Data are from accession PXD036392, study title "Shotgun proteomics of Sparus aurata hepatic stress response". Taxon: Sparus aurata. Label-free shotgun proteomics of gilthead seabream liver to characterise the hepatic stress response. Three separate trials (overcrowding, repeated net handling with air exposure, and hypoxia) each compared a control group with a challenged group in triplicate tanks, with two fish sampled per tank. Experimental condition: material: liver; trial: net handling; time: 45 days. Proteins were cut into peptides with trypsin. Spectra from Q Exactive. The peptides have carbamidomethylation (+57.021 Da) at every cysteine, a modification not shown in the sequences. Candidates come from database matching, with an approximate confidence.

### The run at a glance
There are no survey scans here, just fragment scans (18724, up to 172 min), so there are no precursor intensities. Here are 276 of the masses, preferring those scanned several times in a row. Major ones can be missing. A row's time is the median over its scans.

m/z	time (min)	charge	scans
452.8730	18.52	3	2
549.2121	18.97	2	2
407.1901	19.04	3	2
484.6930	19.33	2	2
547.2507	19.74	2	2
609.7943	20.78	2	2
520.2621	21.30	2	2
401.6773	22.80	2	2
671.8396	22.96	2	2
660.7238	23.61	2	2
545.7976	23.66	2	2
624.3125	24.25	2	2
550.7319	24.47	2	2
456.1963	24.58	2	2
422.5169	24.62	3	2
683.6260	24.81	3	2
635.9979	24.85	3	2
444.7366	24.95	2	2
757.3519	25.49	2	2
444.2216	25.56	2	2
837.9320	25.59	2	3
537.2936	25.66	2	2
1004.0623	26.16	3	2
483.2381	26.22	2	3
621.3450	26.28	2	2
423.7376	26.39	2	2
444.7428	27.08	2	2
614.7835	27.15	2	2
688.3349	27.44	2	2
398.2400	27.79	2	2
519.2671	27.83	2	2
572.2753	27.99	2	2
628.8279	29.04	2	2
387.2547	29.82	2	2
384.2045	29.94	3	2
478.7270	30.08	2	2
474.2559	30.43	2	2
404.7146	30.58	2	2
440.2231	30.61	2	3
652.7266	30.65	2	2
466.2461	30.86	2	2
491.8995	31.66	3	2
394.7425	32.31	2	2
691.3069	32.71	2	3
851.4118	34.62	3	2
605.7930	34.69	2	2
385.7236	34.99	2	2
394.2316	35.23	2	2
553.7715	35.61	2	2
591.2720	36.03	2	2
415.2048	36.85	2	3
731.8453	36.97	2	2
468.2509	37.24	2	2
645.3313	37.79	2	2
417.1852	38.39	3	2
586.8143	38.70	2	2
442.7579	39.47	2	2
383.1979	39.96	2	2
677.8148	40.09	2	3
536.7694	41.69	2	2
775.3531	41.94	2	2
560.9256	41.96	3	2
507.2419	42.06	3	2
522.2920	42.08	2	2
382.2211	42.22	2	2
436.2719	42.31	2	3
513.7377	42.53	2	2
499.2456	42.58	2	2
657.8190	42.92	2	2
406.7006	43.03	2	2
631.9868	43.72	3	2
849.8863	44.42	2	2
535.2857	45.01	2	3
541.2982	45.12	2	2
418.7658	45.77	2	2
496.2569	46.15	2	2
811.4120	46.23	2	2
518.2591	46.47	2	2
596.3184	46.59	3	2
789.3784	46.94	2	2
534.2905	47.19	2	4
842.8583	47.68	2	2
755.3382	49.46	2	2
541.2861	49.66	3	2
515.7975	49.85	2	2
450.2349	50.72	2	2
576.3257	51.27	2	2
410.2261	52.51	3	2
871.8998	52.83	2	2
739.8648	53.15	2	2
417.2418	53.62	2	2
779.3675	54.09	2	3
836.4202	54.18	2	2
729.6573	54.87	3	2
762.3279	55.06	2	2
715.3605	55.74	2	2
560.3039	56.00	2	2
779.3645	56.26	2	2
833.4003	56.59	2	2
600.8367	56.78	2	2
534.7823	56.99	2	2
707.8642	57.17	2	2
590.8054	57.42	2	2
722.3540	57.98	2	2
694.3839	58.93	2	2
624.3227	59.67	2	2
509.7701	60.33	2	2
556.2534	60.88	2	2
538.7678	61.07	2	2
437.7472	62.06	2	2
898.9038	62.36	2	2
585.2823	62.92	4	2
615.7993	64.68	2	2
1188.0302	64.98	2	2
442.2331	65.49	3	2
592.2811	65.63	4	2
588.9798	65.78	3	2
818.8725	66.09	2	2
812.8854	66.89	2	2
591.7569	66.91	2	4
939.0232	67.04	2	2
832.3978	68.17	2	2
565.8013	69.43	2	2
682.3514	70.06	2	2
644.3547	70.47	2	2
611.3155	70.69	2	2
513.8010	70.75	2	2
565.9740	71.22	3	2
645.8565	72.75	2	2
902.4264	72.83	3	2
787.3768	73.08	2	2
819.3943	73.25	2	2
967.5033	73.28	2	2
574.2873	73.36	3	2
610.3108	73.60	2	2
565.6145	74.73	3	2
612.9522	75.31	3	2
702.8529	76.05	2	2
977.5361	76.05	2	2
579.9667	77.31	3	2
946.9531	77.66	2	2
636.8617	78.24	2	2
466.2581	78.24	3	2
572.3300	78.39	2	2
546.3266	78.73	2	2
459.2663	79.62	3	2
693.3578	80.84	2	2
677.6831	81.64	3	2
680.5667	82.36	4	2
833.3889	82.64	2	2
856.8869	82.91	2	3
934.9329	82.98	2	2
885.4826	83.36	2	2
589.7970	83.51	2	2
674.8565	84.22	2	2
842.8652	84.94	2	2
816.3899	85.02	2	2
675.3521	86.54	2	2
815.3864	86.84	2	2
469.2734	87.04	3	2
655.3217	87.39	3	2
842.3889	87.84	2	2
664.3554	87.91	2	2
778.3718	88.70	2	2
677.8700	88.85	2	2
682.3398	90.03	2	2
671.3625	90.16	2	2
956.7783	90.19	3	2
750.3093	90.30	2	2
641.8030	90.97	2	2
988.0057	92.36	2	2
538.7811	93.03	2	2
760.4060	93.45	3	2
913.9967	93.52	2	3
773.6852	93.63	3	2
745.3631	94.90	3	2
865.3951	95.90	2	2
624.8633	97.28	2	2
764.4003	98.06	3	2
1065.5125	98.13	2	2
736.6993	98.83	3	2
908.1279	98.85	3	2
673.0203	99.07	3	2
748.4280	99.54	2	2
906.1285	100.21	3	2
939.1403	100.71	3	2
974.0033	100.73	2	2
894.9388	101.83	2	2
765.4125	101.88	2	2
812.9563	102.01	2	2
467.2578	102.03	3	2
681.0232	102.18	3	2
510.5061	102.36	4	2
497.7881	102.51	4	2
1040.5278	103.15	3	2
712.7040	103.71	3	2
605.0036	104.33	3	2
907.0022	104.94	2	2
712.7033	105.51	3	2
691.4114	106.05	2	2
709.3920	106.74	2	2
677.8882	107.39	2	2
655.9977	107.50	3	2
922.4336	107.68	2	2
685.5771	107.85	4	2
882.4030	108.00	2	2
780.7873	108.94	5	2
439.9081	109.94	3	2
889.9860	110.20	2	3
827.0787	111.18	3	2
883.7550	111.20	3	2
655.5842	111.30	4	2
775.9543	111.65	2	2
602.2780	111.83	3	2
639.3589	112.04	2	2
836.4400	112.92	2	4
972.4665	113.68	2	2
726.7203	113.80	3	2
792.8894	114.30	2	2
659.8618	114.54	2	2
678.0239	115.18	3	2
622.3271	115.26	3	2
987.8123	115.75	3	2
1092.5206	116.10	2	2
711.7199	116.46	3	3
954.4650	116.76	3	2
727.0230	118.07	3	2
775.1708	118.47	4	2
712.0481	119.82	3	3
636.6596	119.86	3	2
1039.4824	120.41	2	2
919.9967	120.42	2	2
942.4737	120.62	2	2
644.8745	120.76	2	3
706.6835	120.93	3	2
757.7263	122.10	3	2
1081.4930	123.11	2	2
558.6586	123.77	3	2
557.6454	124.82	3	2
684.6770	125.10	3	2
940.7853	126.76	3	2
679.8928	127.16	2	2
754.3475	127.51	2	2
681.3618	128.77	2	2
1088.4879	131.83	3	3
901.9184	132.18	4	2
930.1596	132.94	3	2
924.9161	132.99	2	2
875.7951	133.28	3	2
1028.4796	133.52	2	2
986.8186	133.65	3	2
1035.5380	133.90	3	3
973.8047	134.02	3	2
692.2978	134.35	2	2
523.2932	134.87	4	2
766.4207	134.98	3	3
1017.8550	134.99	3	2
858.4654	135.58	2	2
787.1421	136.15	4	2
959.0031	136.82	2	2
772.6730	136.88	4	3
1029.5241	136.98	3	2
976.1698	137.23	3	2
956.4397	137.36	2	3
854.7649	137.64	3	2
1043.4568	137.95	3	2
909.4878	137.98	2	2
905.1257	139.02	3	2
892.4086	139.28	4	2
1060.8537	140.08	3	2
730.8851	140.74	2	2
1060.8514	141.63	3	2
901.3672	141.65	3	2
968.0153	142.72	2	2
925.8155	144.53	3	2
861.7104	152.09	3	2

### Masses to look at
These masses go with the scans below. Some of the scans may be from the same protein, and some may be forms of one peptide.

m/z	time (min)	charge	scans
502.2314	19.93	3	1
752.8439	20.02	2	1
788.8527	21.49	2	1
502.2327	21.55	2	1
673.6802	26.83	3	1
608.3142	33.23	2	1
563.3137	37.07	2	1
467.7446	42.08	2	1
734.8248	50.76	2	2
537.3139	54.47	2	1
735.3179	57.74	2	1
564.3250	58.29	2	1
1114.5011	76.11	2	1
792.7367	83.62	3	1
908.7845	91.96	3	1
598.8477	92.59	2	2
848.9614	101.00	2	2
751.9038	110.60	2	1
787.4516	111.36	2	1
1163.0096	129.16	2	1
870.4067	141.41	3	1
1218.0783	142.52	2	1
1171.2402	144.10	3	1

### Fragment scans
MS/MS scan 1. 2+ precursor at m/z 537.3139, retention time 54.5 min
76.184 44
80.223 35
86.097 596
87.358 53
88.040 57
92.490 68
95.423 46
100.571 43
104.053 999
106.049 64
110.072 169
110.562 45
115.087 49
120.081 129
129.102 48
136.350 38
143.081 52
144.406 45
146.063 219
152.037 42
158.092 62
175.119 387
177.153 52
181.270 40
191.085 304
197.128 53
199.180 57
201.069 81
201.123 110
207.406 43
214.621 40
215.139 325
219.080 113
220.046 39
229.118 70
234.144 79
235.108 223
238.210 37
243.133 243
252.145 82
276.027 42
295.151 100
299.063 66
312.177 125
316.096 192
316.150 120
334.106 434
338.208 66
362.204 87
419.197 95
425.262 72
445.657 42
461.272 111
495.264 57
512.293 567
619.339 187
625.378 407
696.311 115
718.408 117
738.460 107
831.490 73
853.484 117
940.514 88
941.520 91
Annotation:
234.144	y2
362.204	y4
461.272	y5
619.339	y7
718.408	y8
831.490	y9
243.133	b2
129.102	y1-H2O
338.208	b3-H2O
215.139	a2
86.097	imm(L/I)
Candidates, best first: {"ELIVSAVGASK": "secure"}
From: H15 domain-containing protein (LOC115593594, A0A671TSE9)
Probably co-isolated: MSDLLSIHR [z=2] - y1 175.119, b2 219.080, y2 312.177, b3 334.106, y3 425.262, y4 512.293, y5 625.378, y6 738.460, y7 853.484, y8 940.514

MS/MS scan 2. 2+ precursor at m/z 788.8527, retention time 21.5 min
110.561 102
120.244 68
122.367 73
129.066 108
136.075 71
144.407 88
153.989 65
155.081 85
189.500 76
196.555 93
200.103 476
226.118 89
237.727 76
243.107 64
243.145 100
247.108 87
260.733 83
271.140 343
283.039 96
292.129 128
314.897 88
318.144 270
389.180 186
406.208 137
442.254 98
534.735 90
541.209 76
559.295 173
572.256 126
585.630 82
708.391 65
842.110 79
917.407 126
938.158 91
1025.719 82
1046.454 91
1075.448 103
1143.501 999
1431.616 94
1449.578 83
Annotation:
559.295	y4
917.407	y7
1046.454	y8
1143.501	y9
572.256	y9 2+
129.066	b2
200.103	b3
271.140	b4
1431.616	y12-NH3
243.145	a4
136.075	imm(Y)
Candidates, best first: {"GAAAYPENEDQQQR": "secure"}
From: a variant or close relative of Talin 1 (TLN1, A0A671YDV1)

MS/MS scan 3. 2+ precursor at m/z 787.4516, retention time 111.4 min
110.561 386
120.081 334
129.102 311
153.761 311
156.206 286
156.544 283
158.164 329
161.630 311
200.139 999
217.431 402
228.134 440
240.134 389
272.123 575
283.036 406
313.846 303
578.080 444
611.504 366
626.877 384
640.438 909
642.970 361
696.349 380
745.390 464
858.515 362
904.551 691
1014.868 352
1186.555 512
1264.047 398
Annotation:
640.438	y6
904.551	y8
228.134	b2
129.102	y1-H2O
200.139	a2
Candidates, best first: {"NLTNNLYTPIVALK": "uncertain"}
From: Retinol dehydrogenase (RDH8, A0A671X1F1), if the peptide is right

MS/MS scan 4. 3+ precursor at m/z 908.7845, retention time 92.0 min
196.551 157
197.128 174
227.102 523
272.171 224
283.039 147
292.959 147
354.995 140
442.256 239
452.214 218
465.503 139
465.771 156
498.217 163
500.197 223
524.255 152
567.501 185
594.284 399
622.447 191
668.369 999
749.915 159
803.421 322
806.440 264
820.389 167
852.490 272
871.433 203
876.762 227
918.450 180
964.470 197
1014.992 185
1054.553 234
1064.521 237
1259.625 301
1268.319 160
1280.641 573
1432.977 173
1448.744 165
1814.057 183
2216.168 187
Annotation:
803.421	y7
918.450	y8
871.433	y15 2+
964.470	y17 2+
1014.992	y18 2+
1064.521	y19 2+
197.128	b2
Candidates, best first: {"VPGLDDVTGEPLVQRDDDTPETVTR": "probable"}
From: GTP:AMP phosphotransferase AK3, mitochondrial (AK3, A0A671WAU1)

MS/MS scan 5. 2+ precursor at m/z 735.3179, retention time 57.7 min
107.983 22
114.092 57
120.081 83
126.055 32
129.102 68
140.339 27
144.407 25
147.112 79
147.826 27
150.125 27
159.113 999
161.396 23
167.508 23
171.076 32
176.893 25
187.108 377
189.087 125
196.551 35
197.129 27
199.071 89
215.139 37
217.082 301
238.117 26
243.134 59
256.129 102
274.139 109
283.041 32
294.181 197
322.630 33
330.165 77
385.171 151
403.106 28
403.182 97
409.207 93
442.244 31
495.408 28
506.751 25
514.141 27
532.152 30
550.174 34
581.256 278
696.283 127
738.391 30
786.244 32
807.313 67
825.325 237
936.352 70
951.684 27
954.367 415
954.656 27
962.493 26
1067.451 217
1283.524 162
Annotation:
147.112	y1
294.181	y2
409.207	y3
581.256	y5
696.283	y6
825.325	y7
954.367	y8
1067.451	y9
1283.524	y11
187.108	b2
274.139	b3
403.182	b4
129.102	y1-H2O
807.313	y7-H2O
936.352	y8-H2O
256.129	b3-H2O
385.171	b4-H2O
159.113	a2
189.087	int. SE-CO
199.071	int. SE-H2O
215.139	int. EI-CO
217.082	int. SE
243.134	int. EI
330.165	int. SEI
403.106	int. N[Deamidated]GDD
120.081	imm(F)
Candidates, best first: {"SVSEIEEN[Deamidated]GDDFK": "secure"}
From: Fatty acid-binding protein, liver (FABP1, A0A671V0C2)

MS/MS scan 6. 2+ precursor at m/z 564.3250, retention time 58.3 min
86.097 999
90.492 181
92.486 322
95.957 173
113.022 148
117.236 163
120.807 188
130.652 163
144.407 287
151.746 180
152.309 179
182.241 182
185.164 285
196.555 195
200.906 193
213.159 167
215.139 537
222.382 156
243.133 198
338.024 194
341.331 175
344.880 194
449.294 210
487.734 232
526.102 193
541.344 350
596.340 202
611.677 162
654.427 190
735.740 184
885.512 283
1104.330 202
Annotation:
541.344	y5
654.427	y6
885.512	y9
243.133	b2
215.139	a2
86.097	imm(L/I)
Candidates, best first: {"LESGSLPVAVR": "probable"}
From: SEC24 homolog C, COPII coat complex component (sec24c, A0A671WJJ9)

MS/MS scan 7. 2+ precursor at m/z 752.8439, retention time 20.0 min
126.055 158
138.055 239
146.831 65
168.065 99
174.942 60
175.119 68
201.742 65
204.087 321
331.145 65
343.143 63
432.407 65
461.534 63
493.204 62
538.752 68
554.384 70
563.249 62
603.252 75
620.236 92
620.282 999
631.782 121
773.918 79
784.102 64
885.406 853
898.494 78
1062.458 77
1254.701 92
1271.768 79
Annotation:
175.119	y1
620.282	y5
538.752	y9 2+
631.782	y11 2+
885.406	b8
603.252	y5-NH3
Candidates, best first: {"LEADRNADPCTSR": "probable"}
From: Metalloendopeptidase (LOC115580127, A0A671UHR6)

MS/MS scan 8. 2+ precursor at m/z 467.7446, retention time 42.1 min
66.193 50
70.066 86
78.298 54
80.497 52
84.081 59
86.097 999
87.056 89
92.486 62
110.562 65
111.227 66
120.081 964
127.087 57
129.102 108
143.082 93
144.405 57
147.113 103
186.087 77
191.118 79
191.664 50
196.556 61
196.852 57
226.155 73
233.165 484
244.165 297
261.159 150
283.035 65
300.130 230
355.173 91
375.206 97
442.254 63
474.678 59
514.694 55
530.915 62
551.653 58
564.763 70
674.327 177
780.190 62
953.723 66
Annotation:
147.113	y1
244.165	y2
375.206	y3
674.327	y6
261.159	b2
129.102	y1-H2O
226.155	y2-H2O
233.165	a2
186.087	int. AN
300.130	int. ANN
70.066	imm(P)
84.081	imm(K-NH3)
86.097	imm(L/I)
87.056	imm(N)
120.081	imm(F)
Candidates, best first: {"LFANNMPK": "probable"}
From: Dimethylglycine dehydrogenase, mitochondrial (DMGDH, A0A671VKX2)

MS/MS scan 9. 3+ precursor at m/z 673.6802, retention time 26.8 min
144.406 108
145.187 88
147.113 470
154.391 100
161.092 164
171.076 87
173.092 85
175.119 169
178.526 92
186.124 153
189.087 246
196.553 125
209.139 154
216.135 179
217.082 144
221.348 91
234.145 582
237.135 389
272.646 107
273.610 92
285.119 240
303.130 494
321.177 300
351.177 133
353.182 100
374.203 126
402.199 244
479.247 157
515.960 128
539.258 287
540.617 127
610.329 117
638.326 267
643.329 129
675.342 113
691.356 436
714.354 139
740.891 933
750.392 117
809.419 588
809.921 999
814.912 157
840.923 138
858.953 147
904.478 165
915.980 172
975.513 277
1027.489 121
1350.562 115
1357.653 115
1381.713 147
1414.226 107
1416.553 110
Annotation:
147.113	y1
234.145	y2
321.177	y3
161.092	y3 2+
479.247	y5
750.392	y8
975.513	y11
1381.713	y14
691.356	y14 2+
740.891	y15 2+
809.419	y16 2+
858.953	y17 2+
915.980	y18 2+
189.087	b2
303.130	b3
402.199	b4
539.258	b5
638.326	b6
714.354	b14 2+
216.135	y2-H2O
374.203	y4-H2O
171.076	b2-H2O
285.119	b3-H2O
1027.489	b9-NH3
840.923	b17-H2O 2+
610.329	a6
209.139	int. VH-CO
237.135	int. VH
351.177	int. NVH
809.921	y16 2+ iso1
Candidates, best first: {"STNVHVYSRPGASAISASSK": "secure"}
From: Catalase (CAT, M9P0A8)

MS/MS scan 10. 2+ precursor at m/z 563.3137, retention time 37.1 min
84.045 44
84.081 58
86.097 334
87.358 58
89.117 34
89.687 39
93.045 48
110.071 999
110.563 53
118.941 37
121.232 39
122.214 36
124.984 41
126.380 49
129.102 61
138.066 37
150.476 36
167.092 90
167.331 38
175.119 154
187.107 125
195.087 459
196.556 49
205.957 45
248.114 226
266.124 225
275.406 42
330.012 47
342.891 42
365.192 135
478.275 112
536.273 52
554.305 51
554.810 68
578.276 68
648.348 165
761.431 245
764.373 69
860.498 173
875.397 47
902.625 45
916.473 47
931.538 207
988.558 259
Annotation:
175.119	y1
648.348	y6
761.431	y7
860.498	y8
931.538	y9
988.558	y10
195.087	b2
266.124	b3
365.192	b4
478.275	b5
248.114	b3-H2O
167.092	a2
554.305	prec-H2O 2+
86.097	imm(L/I)
110.071	imm(H)
554.810	prec-H2O 2+ iso1
Candidates, best first: {"HGAVIMTGIAR": "secure"}
From: Alpha-1 globin (LOC115576217, Q19LH3)

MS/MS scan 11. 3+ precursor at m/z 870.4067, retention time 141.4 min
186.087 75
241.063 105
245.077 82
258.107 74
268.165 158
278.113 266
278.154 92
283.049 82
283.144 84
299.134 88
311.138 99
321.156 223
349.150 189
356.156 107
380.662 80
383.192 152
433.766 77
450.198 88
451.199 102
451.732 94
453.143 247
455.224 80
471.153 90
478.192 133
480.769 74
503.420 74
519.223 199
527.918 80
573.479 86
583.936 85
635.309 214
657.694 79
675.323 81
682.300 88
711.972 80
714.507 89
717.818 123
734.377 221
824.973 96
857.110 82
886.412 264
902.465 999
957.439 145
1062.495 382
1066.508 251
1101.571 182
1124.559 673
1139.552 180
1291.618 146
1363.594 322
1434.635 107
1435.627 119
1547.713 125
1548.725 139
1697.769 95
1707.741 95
Annotation:
278.154	y2
635.309	y5
734.377	y6
902.465	y8
451.732	y8 2+
1062.495	y9
1066.508	y19 2+
278.113	b3
349.150	b4
478.192	b5
1363.594	b13
682.300	b13 2+
1434.635	b14
717.818	b14 2+
1547.713	b15
1707.741	b16
321.156	a4
450.198	a5
186.087	int. GGA
245.077	int. DE
258.107	int. GAE
268.165	int. PAV
383.192	int. PAVD
1435.627	b14 iso1
1548.725	b15 iso1
Candidates, best first: {"YGGAEPGDRTMLDALCPAVDELMK": "probable"}
From: Triokinase/FMN cyclase (TKFC, A0A671VJH6)

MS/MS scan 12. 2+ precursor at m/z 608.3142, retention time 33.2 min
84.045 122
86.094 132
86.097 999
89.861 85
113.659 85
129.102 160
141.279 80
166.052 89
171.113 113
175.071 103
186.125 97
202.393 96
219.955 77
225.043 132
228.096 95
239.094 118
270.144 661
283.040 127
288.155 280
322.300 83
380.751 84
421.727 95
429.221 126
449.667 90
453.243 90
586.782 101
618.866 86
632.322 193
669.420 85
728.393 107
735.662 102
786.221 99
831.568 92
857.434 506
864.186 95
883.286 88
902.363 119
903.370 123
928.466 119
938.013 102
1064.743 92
Annotation:
632.322	y5
857.434	y7
429.221	y7 2+
928.466	y8
175.071	b2
288.155	b3
129.102	y1-H2O
270.144	b3-H2O
84.045	imm(E-H2O)
86.097	imm(L/I)
Candidates, best first: {"SSLAPQN[Deamidated]EQLK": "favoured", "SSLAPQNEQ[Deamidated]LK": "outside chance"}
The peaks do not settle the modification site.
From: Apolipoprotein A-I (apoa1, O42175), if the peptide is right

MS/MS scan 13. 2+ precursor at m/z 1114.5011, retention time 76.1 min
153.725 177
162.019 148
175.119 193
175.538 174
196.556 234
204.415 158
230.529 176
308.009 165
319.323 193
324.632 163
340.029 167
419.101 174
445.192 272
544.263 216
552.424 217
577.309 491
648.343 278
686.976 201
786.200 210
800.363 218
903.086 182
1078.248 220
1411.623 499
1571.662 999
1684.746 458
Annotation:
175.119	y1
577.309	y5
648.343	y6
1411.623	y14
1571.662	y15
1684.746	y16
445.192	b4
544.263	b5
Candidates, best first: {"ESEVVLCGGSESMSQAPYAAR": "probable"}
From: Acetyl-CoA acyltransferase 2 (ACAA2, A0A671TJ96)

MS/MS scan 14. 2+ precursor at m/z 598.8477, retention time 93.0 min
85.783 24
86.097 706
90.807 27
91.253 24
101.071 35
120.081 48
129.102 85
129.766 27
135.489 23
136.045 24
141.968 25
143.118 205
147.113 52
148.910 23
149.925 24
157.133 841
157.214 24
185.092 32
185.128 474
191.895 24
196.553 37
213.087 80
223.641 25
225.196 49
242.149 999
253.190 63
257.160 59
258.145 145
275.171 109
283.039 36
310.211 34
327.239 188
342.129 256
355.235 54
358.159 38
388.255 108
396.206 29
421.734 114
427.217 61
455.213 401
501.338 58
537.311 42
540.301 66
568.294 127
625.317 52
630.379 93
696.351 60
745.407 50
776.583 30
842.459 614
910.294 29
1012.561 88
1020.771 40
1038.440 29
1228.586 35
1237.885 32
Annotation:
147.113	y1
275.171	y2
388.255	y3
501.338	y4
630.379	y5
745.407	y6
842.459	y7
421.734	y7 2+
1012.561	y9
185.128	b2
242.149	b3
355.235	b4
696.351	b7
129.102	y1-H2O
257.160	y2-H2O
258.145	y2-NH3
157.133	a2
327.239	a4
185.092	int. PD-CO
213.087	int. PD
342.129	int. PDE
358.159	int. DEL
455.213	int. LPDE
568.294	int. PDELI
86.097	imm(L/I)
101.071	imm(Q)
Candidates, best first: {"AIGLPDELIQK": "secure"}
From: Fatty acid-binding protein, liver (FABP1, A0A671V0C2)

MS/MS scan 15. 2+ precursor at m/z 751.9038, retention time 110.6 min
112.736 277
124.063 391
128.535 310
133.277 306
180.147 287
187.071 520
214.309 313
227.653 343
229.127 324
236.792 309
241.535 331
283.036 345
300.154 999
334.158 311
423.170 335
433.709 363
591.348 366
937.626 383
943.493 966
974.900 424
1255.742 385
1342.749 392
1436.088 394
Annotation:
943.493	y8
187.071	b2
300.154	b3
Candidates, best first: {"DALLFPSFIHSQK": "probable"}
From: Catalase (CAT, M9P0A8)

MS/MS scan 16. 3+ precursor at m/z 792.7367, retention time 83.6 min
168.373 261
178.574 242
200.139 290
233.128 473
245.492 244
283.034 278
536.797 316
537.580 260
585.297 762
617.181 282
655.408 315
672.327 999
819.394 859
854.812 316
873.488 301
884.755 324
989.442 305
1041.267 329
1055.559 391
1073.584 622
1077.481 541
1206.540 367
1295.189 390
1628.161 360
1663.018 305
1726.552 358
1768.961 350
Annotation:
585.297	y5
672.327	y6
819.394	y7
1077.481	y9
873.488	b8
536.797	b10 2+
1055.559	b10-NH3
200.139	a2
Candidates, best first: {"QVIHPGQIQAVQEEFSPSPER": "probable"}
From: Citramalyl-CoA lyase, mitochondrial (CLYBL, A0A671U6K9)

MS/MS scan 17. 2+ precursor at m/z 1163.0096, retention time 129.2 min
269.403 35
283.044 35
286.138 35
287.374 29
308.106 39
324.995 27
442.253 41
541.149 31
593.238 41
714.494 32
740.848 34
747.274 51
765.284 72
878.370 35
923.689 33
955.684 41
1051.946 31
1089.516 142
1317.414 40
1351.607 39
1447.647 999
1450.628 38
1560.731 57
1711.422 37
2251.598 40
Annotation:
1089.516	y9
1447.647	y12
1560.731	y13
286.138	b3
765.284	b7
878.370	b8
747.274	b7-H2O
308.106	int. CF
Candidates, best first: {"GDLGDCFIPCTPNGCMELIR": "uncertain"}
From: C-1-tetrahydrofolate synthase, cytoplasmic (MTHFD1, A0A671XDP2), if the peptide is right

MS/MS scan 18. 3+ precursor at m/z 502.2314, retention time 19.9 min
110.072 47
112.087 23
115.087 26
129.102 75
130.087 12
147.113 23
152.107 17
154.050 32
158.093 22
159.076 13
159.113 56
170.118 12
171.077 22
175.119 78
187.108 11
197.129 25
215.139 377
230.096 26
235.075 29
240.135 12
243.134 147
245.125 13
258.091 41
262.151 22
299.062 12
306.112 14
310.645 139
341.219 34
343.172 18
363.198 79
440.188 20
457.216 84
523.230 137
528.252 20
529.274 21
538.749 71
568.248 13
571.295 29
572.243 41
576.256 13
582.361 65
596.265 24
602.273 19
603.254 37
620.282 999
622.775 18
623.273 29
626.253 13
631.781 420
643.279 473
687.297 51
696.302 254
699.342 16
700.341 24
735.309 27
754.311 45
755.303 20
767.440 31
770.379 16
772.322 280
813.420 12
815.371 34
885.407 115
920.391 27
Same neutral mass as scan 7, in a different charge state and at about the same time. The peaks in common include that scan's b8, y1, y5, y9 2+ and y11 2+.
Annotation:
175.119	y1
262.151	y2
363.198	y3
523.230	y4
620.282	y5
310.645	y5 2+
735.309	y6
920.391	y8
538.749	y9 2+
596.265	y10 2+
631.781	y11 2+
696.302	y12 2+
243.134	b2
699.342	b6
770.379	b7
885.407	b8
158.093	y1-NH3
245.125	y2-NH3
602.273	y5-H2O
603.254	y5-NH3
622.775	y11-H2O 2+
623.273	y11-NH3 2+
687.297	y12-H2O 2+
215.139	a2
230.096	int. PC-CO
258.091	int. PC
343.172	int. ADR
457.216	int. ADRN
112.087	imm(R-NH3)
Candidates, best first: {"LEADRNADPCTSR": "secure"}
From: Metalloendopeptidase (LOC115580127, A0A671UHR6)

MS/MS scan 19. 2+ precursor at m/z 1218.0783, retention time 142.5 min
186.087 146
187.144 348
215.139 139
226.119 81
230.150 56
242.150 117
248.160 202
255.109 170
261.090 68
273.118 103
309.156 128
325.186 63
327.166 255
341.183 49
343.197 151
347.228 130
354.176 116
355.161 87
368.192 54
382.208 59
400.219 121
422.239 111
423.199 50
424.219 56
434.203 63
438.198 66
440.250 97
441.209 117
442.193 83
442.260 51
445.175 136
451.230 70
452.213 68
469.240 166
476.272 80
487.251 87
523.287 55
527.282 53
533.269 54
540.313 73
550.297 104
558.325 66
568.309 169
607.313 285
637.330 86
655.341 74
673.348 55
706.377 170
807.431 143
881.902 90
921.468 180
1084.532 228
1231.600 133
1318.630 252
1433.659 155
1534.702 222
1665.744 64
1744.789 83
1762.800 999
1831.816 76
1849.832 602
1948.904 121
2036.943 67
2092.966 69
Annotation:
248.160	y2
347.228	y3
476.272	y4
607.313	y5
706.377	y6
807.431	y7
921.468	y8
1084.532	y9
1231.600	y10
1318.630	y11
1433.659	y12
1534.702	y13
1665.744	y14
1762.800	y15
881.902	y15 2+
1849.832	y16
1948.904	y17
2092.966	y19
215.139	b2
343.197	b3
400.219	b4
487.251	b5
673.348	b7
230.150	y2-H2O
1744.789	y15-H2O
1831.816	y16-H2O
325.186	b3-H2O
382.208	b4-H2O
469.240	b5-H2O
568.309	b6-H2O
655.341	b7-H2O
187.144	a2
186.087	int. QG
242.150	int. LQ
255.109	int. QGS-H2O
261.090	int. ME
273.118	int. QGS
445.175	int. PMTD
Candidates, best first: {"TLQGSVSPMTDSFYNTVMEVTK": "secure"}
From: Apolipoprotein A-I (apoa1, O42175)

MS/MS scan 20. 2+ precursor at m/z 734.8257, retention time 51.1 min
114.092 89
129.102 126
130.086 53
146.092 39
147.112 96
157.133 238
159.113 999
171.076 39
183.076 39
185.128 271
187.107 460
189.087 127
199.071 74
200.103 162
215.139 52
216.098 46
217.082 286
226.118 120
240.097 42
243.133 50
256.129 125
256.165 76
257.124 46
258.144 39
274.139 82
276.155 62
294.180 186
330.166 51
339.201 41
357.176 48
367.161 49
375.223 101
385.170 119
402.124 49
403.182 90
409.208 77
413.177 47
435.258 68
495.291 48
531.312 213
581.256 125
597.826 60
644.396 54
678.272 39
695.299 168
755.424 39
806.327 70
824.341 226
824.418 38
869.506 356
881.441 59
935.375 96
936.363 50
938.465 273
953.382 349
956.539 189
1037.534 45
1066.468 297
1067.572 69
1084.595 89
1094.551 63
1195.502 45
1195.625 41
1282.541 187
Against scan 5, the neutral mass is about 0.98 Da lighter. Recurring here: scan 5's b2, b3, b4, y1, y2, y3 and y5. Shifted by that mass: scan 5's y6 to 695.299, y7 to 824.341, y8 to 953.382, y9 to 1066.468, y11 to 1282.541.
Annotation:
147.112	y1
294.180	y2
409.208	y3
581.256	y5
695.299	y6
824.341	y7
953.382	y8
1066.468	y9
1195.502	y10
1282.541	y11
187.107	b2
274.139	b3
403.182	b4
129.102	y1-H2O
130.086	y1-NH3
678.272	y6-NH3
806.327	y7-H2O
935.375	y8-H2O
936.363	y8-NH3
256.129	b3-H2O
385.170	b4-H2O
159.113	a2
189.087	int. SE-CO
199.071	int. SE-H2O
215.139	int. EI-CO
217.082	int. SE
243.133	int. EI
330.166	int. SEI
402.124	int. NGDD
Candidates, best first: {"SVSEIEENGDDFK": "secure"}
From: Fatty acid-binding protein, liver (FABP1, A0A671V0C2)

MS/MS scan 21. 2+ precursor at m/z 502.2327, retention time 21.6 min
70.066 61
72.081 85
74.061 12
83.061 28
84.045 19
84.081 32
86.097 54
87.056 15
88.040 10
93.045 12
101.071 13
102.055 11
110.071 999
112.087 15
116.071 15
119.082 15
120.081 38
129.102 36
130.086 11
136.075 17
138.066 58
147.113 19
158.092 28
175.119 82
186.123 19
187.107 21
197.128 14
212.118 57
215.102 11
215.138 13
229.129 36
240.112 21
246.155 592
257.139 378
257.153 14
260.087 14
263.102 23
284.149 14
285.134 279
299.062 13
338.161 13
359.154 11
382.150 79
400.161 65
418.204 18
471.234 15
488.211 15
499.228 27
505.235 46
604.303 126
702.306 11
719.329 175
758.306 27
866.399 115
Annotation:
175.119	y1
246.155	y2
418.204	y4
505.235	y5
604.303	y6
719.329	y7
866.399	y8
285.134	b2
400.161	b3
499.228	b4
758.306	b7
158.092	y1-NH3
229.129	y2-NH3
488.211	y5-NH3
702.306	y7-NH3
382.150	b3-H2O
257.139	a2
471.234	a4
187.107	int. VS
215.102	int. DV
260.087	int. SGD
263.102	int. FD
359.154	int. DVSG
72.081	imm(V)
88.040	imm(D)
110.071	imm(H)
112.087	imm(R-NH3)
120.081	imm(F)
Candidates, best first: {"HFDVSGDAR": "secure"}
From: Galectin (lgals2b, A0A671U9X9)

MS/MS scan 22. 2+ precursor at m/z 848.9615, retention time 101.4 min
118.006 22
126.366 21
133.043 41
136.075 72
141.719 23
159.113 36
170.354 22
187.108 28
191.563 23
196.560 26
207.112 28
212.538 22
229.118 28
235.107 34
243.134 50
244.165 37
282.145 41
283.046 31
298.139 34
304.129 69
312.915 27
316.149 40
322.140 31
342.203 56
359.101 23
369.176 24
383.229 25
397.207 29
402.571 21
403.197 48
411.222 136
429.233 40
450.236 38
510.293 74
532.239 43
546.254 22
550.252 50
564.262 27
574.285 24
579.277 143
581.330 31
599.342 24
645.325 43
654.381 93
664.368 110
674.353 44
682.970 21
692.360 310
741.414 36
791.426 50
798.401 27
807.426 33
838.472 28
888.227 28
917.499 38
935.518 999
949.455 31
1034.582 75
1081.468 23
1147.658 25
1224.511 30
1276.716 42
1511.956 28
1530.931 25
Annotation:
244.165	y2
654.381	y6
741.414	y7
838.472	y8
935.518	y9
1034.582	y10
1276.716	y12
235.107	b2
322.140	b3
550.252	b5
411.222	y8-NH3 2+
917.499	y9-H2O
304.129	b3-H2O
403.197	b4-H2O
532.239	b5-H2O
645.325	b6-H2O
207.112	a2
159.113	int. SV-CO
187.108	int. SV
229.118	int. VE
243.134	int. EL
282.145	int. PPS
298.139	int. PAE
316.149	int. SVE
342.203	int. VEL
429.233	int. SVEL
450.236	int. PPSPA
579.277	int. PPSPAE
136.075	imm(Y)
Candidates, best first: {"YASVELVPPSPAEIPK": "secure"}
From: ATP synthase subunit g (ATP5L, A0A0F6MX16)

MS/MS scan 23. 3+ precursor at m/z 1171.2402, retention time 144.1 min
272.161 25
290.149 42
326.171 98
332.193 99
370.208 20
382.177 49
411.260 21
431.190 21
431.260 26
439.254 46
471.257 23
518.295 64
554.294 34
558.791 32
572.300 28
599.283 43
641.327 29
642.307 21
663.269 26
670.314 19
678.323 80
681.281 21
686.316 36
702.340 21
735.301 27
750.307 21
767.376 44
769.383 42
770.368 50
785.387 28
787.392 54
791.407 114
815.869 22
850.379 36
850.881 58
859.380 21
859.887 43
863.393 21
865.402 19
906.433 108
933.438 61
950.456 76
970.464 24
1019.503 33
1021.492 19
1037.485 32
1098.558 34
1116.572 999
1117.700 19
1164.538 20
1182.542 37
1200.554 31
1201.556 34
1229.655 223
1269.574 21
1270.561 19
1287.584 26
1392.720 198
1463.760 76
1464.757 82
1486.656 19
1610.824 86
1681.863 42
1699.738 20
Annotation:
332.193	y3
431.260	y4
518.295	y5
678.323	y6
791.407	y7
906.433	y8
1116.572	y10
558.791	y10 2+
1229.655	y11
1392.720	y12
1463.760	y13
1610.824	y14
1681.863	y15
370.208	b4
471.257	b5
572.300	b6
787.392	b9
950.456	b10
1037.485	b11
1200.554	b12
1287.584	b13
1098.558	y10-H2O
554.294	b6-H2O
641.327	b7-H2O
642.307	b7-NH3
769.383	b9-H2O
770.368	b9-NH3
933.438	b10-NH3
1182.542	b12-H2O
1269.574	b13-H2O
1270.561	b13-NH3
272.161	int. SLA
290.149	int. AFA
326.171	int. PLD
382.177	int. FAY
431.190	int. SSQQ
439.254	int. LPLD
599.283	int. PLDLC
686.316	int. PLDLCS
1201.556	b12 iso1
1464.757	y13 iso1
Candidates, best first: {"VVGNTTSGAYSYSSQQSLAFAYLPLDLCSVGQK": "secure"}
From: Dimethylglycine dehydrogenase, mitochondrial (DMGDH, A0A671VKX2)

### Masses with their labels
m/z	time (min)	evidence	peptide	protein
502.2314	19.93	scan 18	LEADRNADPCTSR	Metalloendopeptidase (A0A671UHR6)
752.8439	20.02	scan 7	LEADRNADPCTSR	Metalloendopeptidase (A0A671UHR6)
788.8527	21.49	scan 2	GAAAYPENEDQQQR	a variant or close relative of TLN1
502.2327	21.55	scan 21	HFDVSGDAR	lgals2b
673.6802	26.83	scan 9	STNVHVYSRPGASAISASSK	CAT
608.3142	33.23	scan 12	SSLAPQN[Deamidated]EQLK (uncertain)	apoa1, if the peptide is right
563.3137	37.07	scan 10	HGAVIMTGIAR	Alpha-1 globin (Q19LH3)
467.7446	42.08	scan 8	LFANNMPK	DMGDH
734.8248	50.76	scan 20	SVSEIEENGDDFK	FABP1
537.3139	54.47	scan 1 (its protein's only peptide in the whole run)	ELIVSAVGASK	H15 domain-containing protein (A0A671TSE9) (rests on one peptide)
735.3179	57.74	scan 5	SVSEIEEN[Deamidated]GDDFK	FABP1
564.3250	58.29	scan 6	LESGSLPVAVR	sec24c
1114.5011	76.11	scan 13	ESEVVLCGGSESMSQAPYAAR	ACAA2
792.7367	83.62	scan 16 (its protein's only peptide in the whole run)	QVIHPGQIQAVQEEFSPSPER	CLYBL (rests on one peptide)
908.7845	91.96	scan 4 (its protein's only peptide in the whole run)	VPGLDDVTGEPLVQRDDDTPETVTR	AK3 (rests on one peptide)
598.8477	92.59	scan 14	AIGLPDELIQK	FABP1
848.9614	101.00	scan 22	YASVELVPPSPAEIPK	ATP5L
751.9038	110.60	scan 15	DALLFPSFIHSQK	CAT
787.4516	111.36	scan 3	NLTNNLYTPIVALK (uncertain)	RDH8, if the peptide is right
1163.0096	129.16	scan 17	GDLGDCFIPCTPNGCMELIR (uncertain)	MTHFD1, if the peptide is right
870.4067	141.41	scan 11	YGGAEPGDRTMLDALCPAVDELMK	TKFC
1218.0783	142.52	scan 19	TLQGSVSPMTDSFYNTVMEVTK	apoa1
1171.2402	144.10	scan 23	VVGNTTSGAYSYSSQQSLAFAYLPLDLCSVGQK	DMGDH

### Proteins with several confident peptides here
- Scans 5, 14 and 20: 2 peptides of Fatty acid-binding protein, liver (FABP1, A0A671V0C2). These scans cover residues 100-110 and 116-128 of its 206 residues.
- Scans 8 and 23: 2 peptides of Dimethylglycine dehydrogenase, mitochondrial (DMGDH, A0A671VKX2). These scans cover residues 559-566 and 801-833 of its 870 residues.
- Scans 9 and 15: 2 peptides of Catalase (CAT, M9P0A8). These scans cover residues 157-169 and 509-528 of its 529 residues.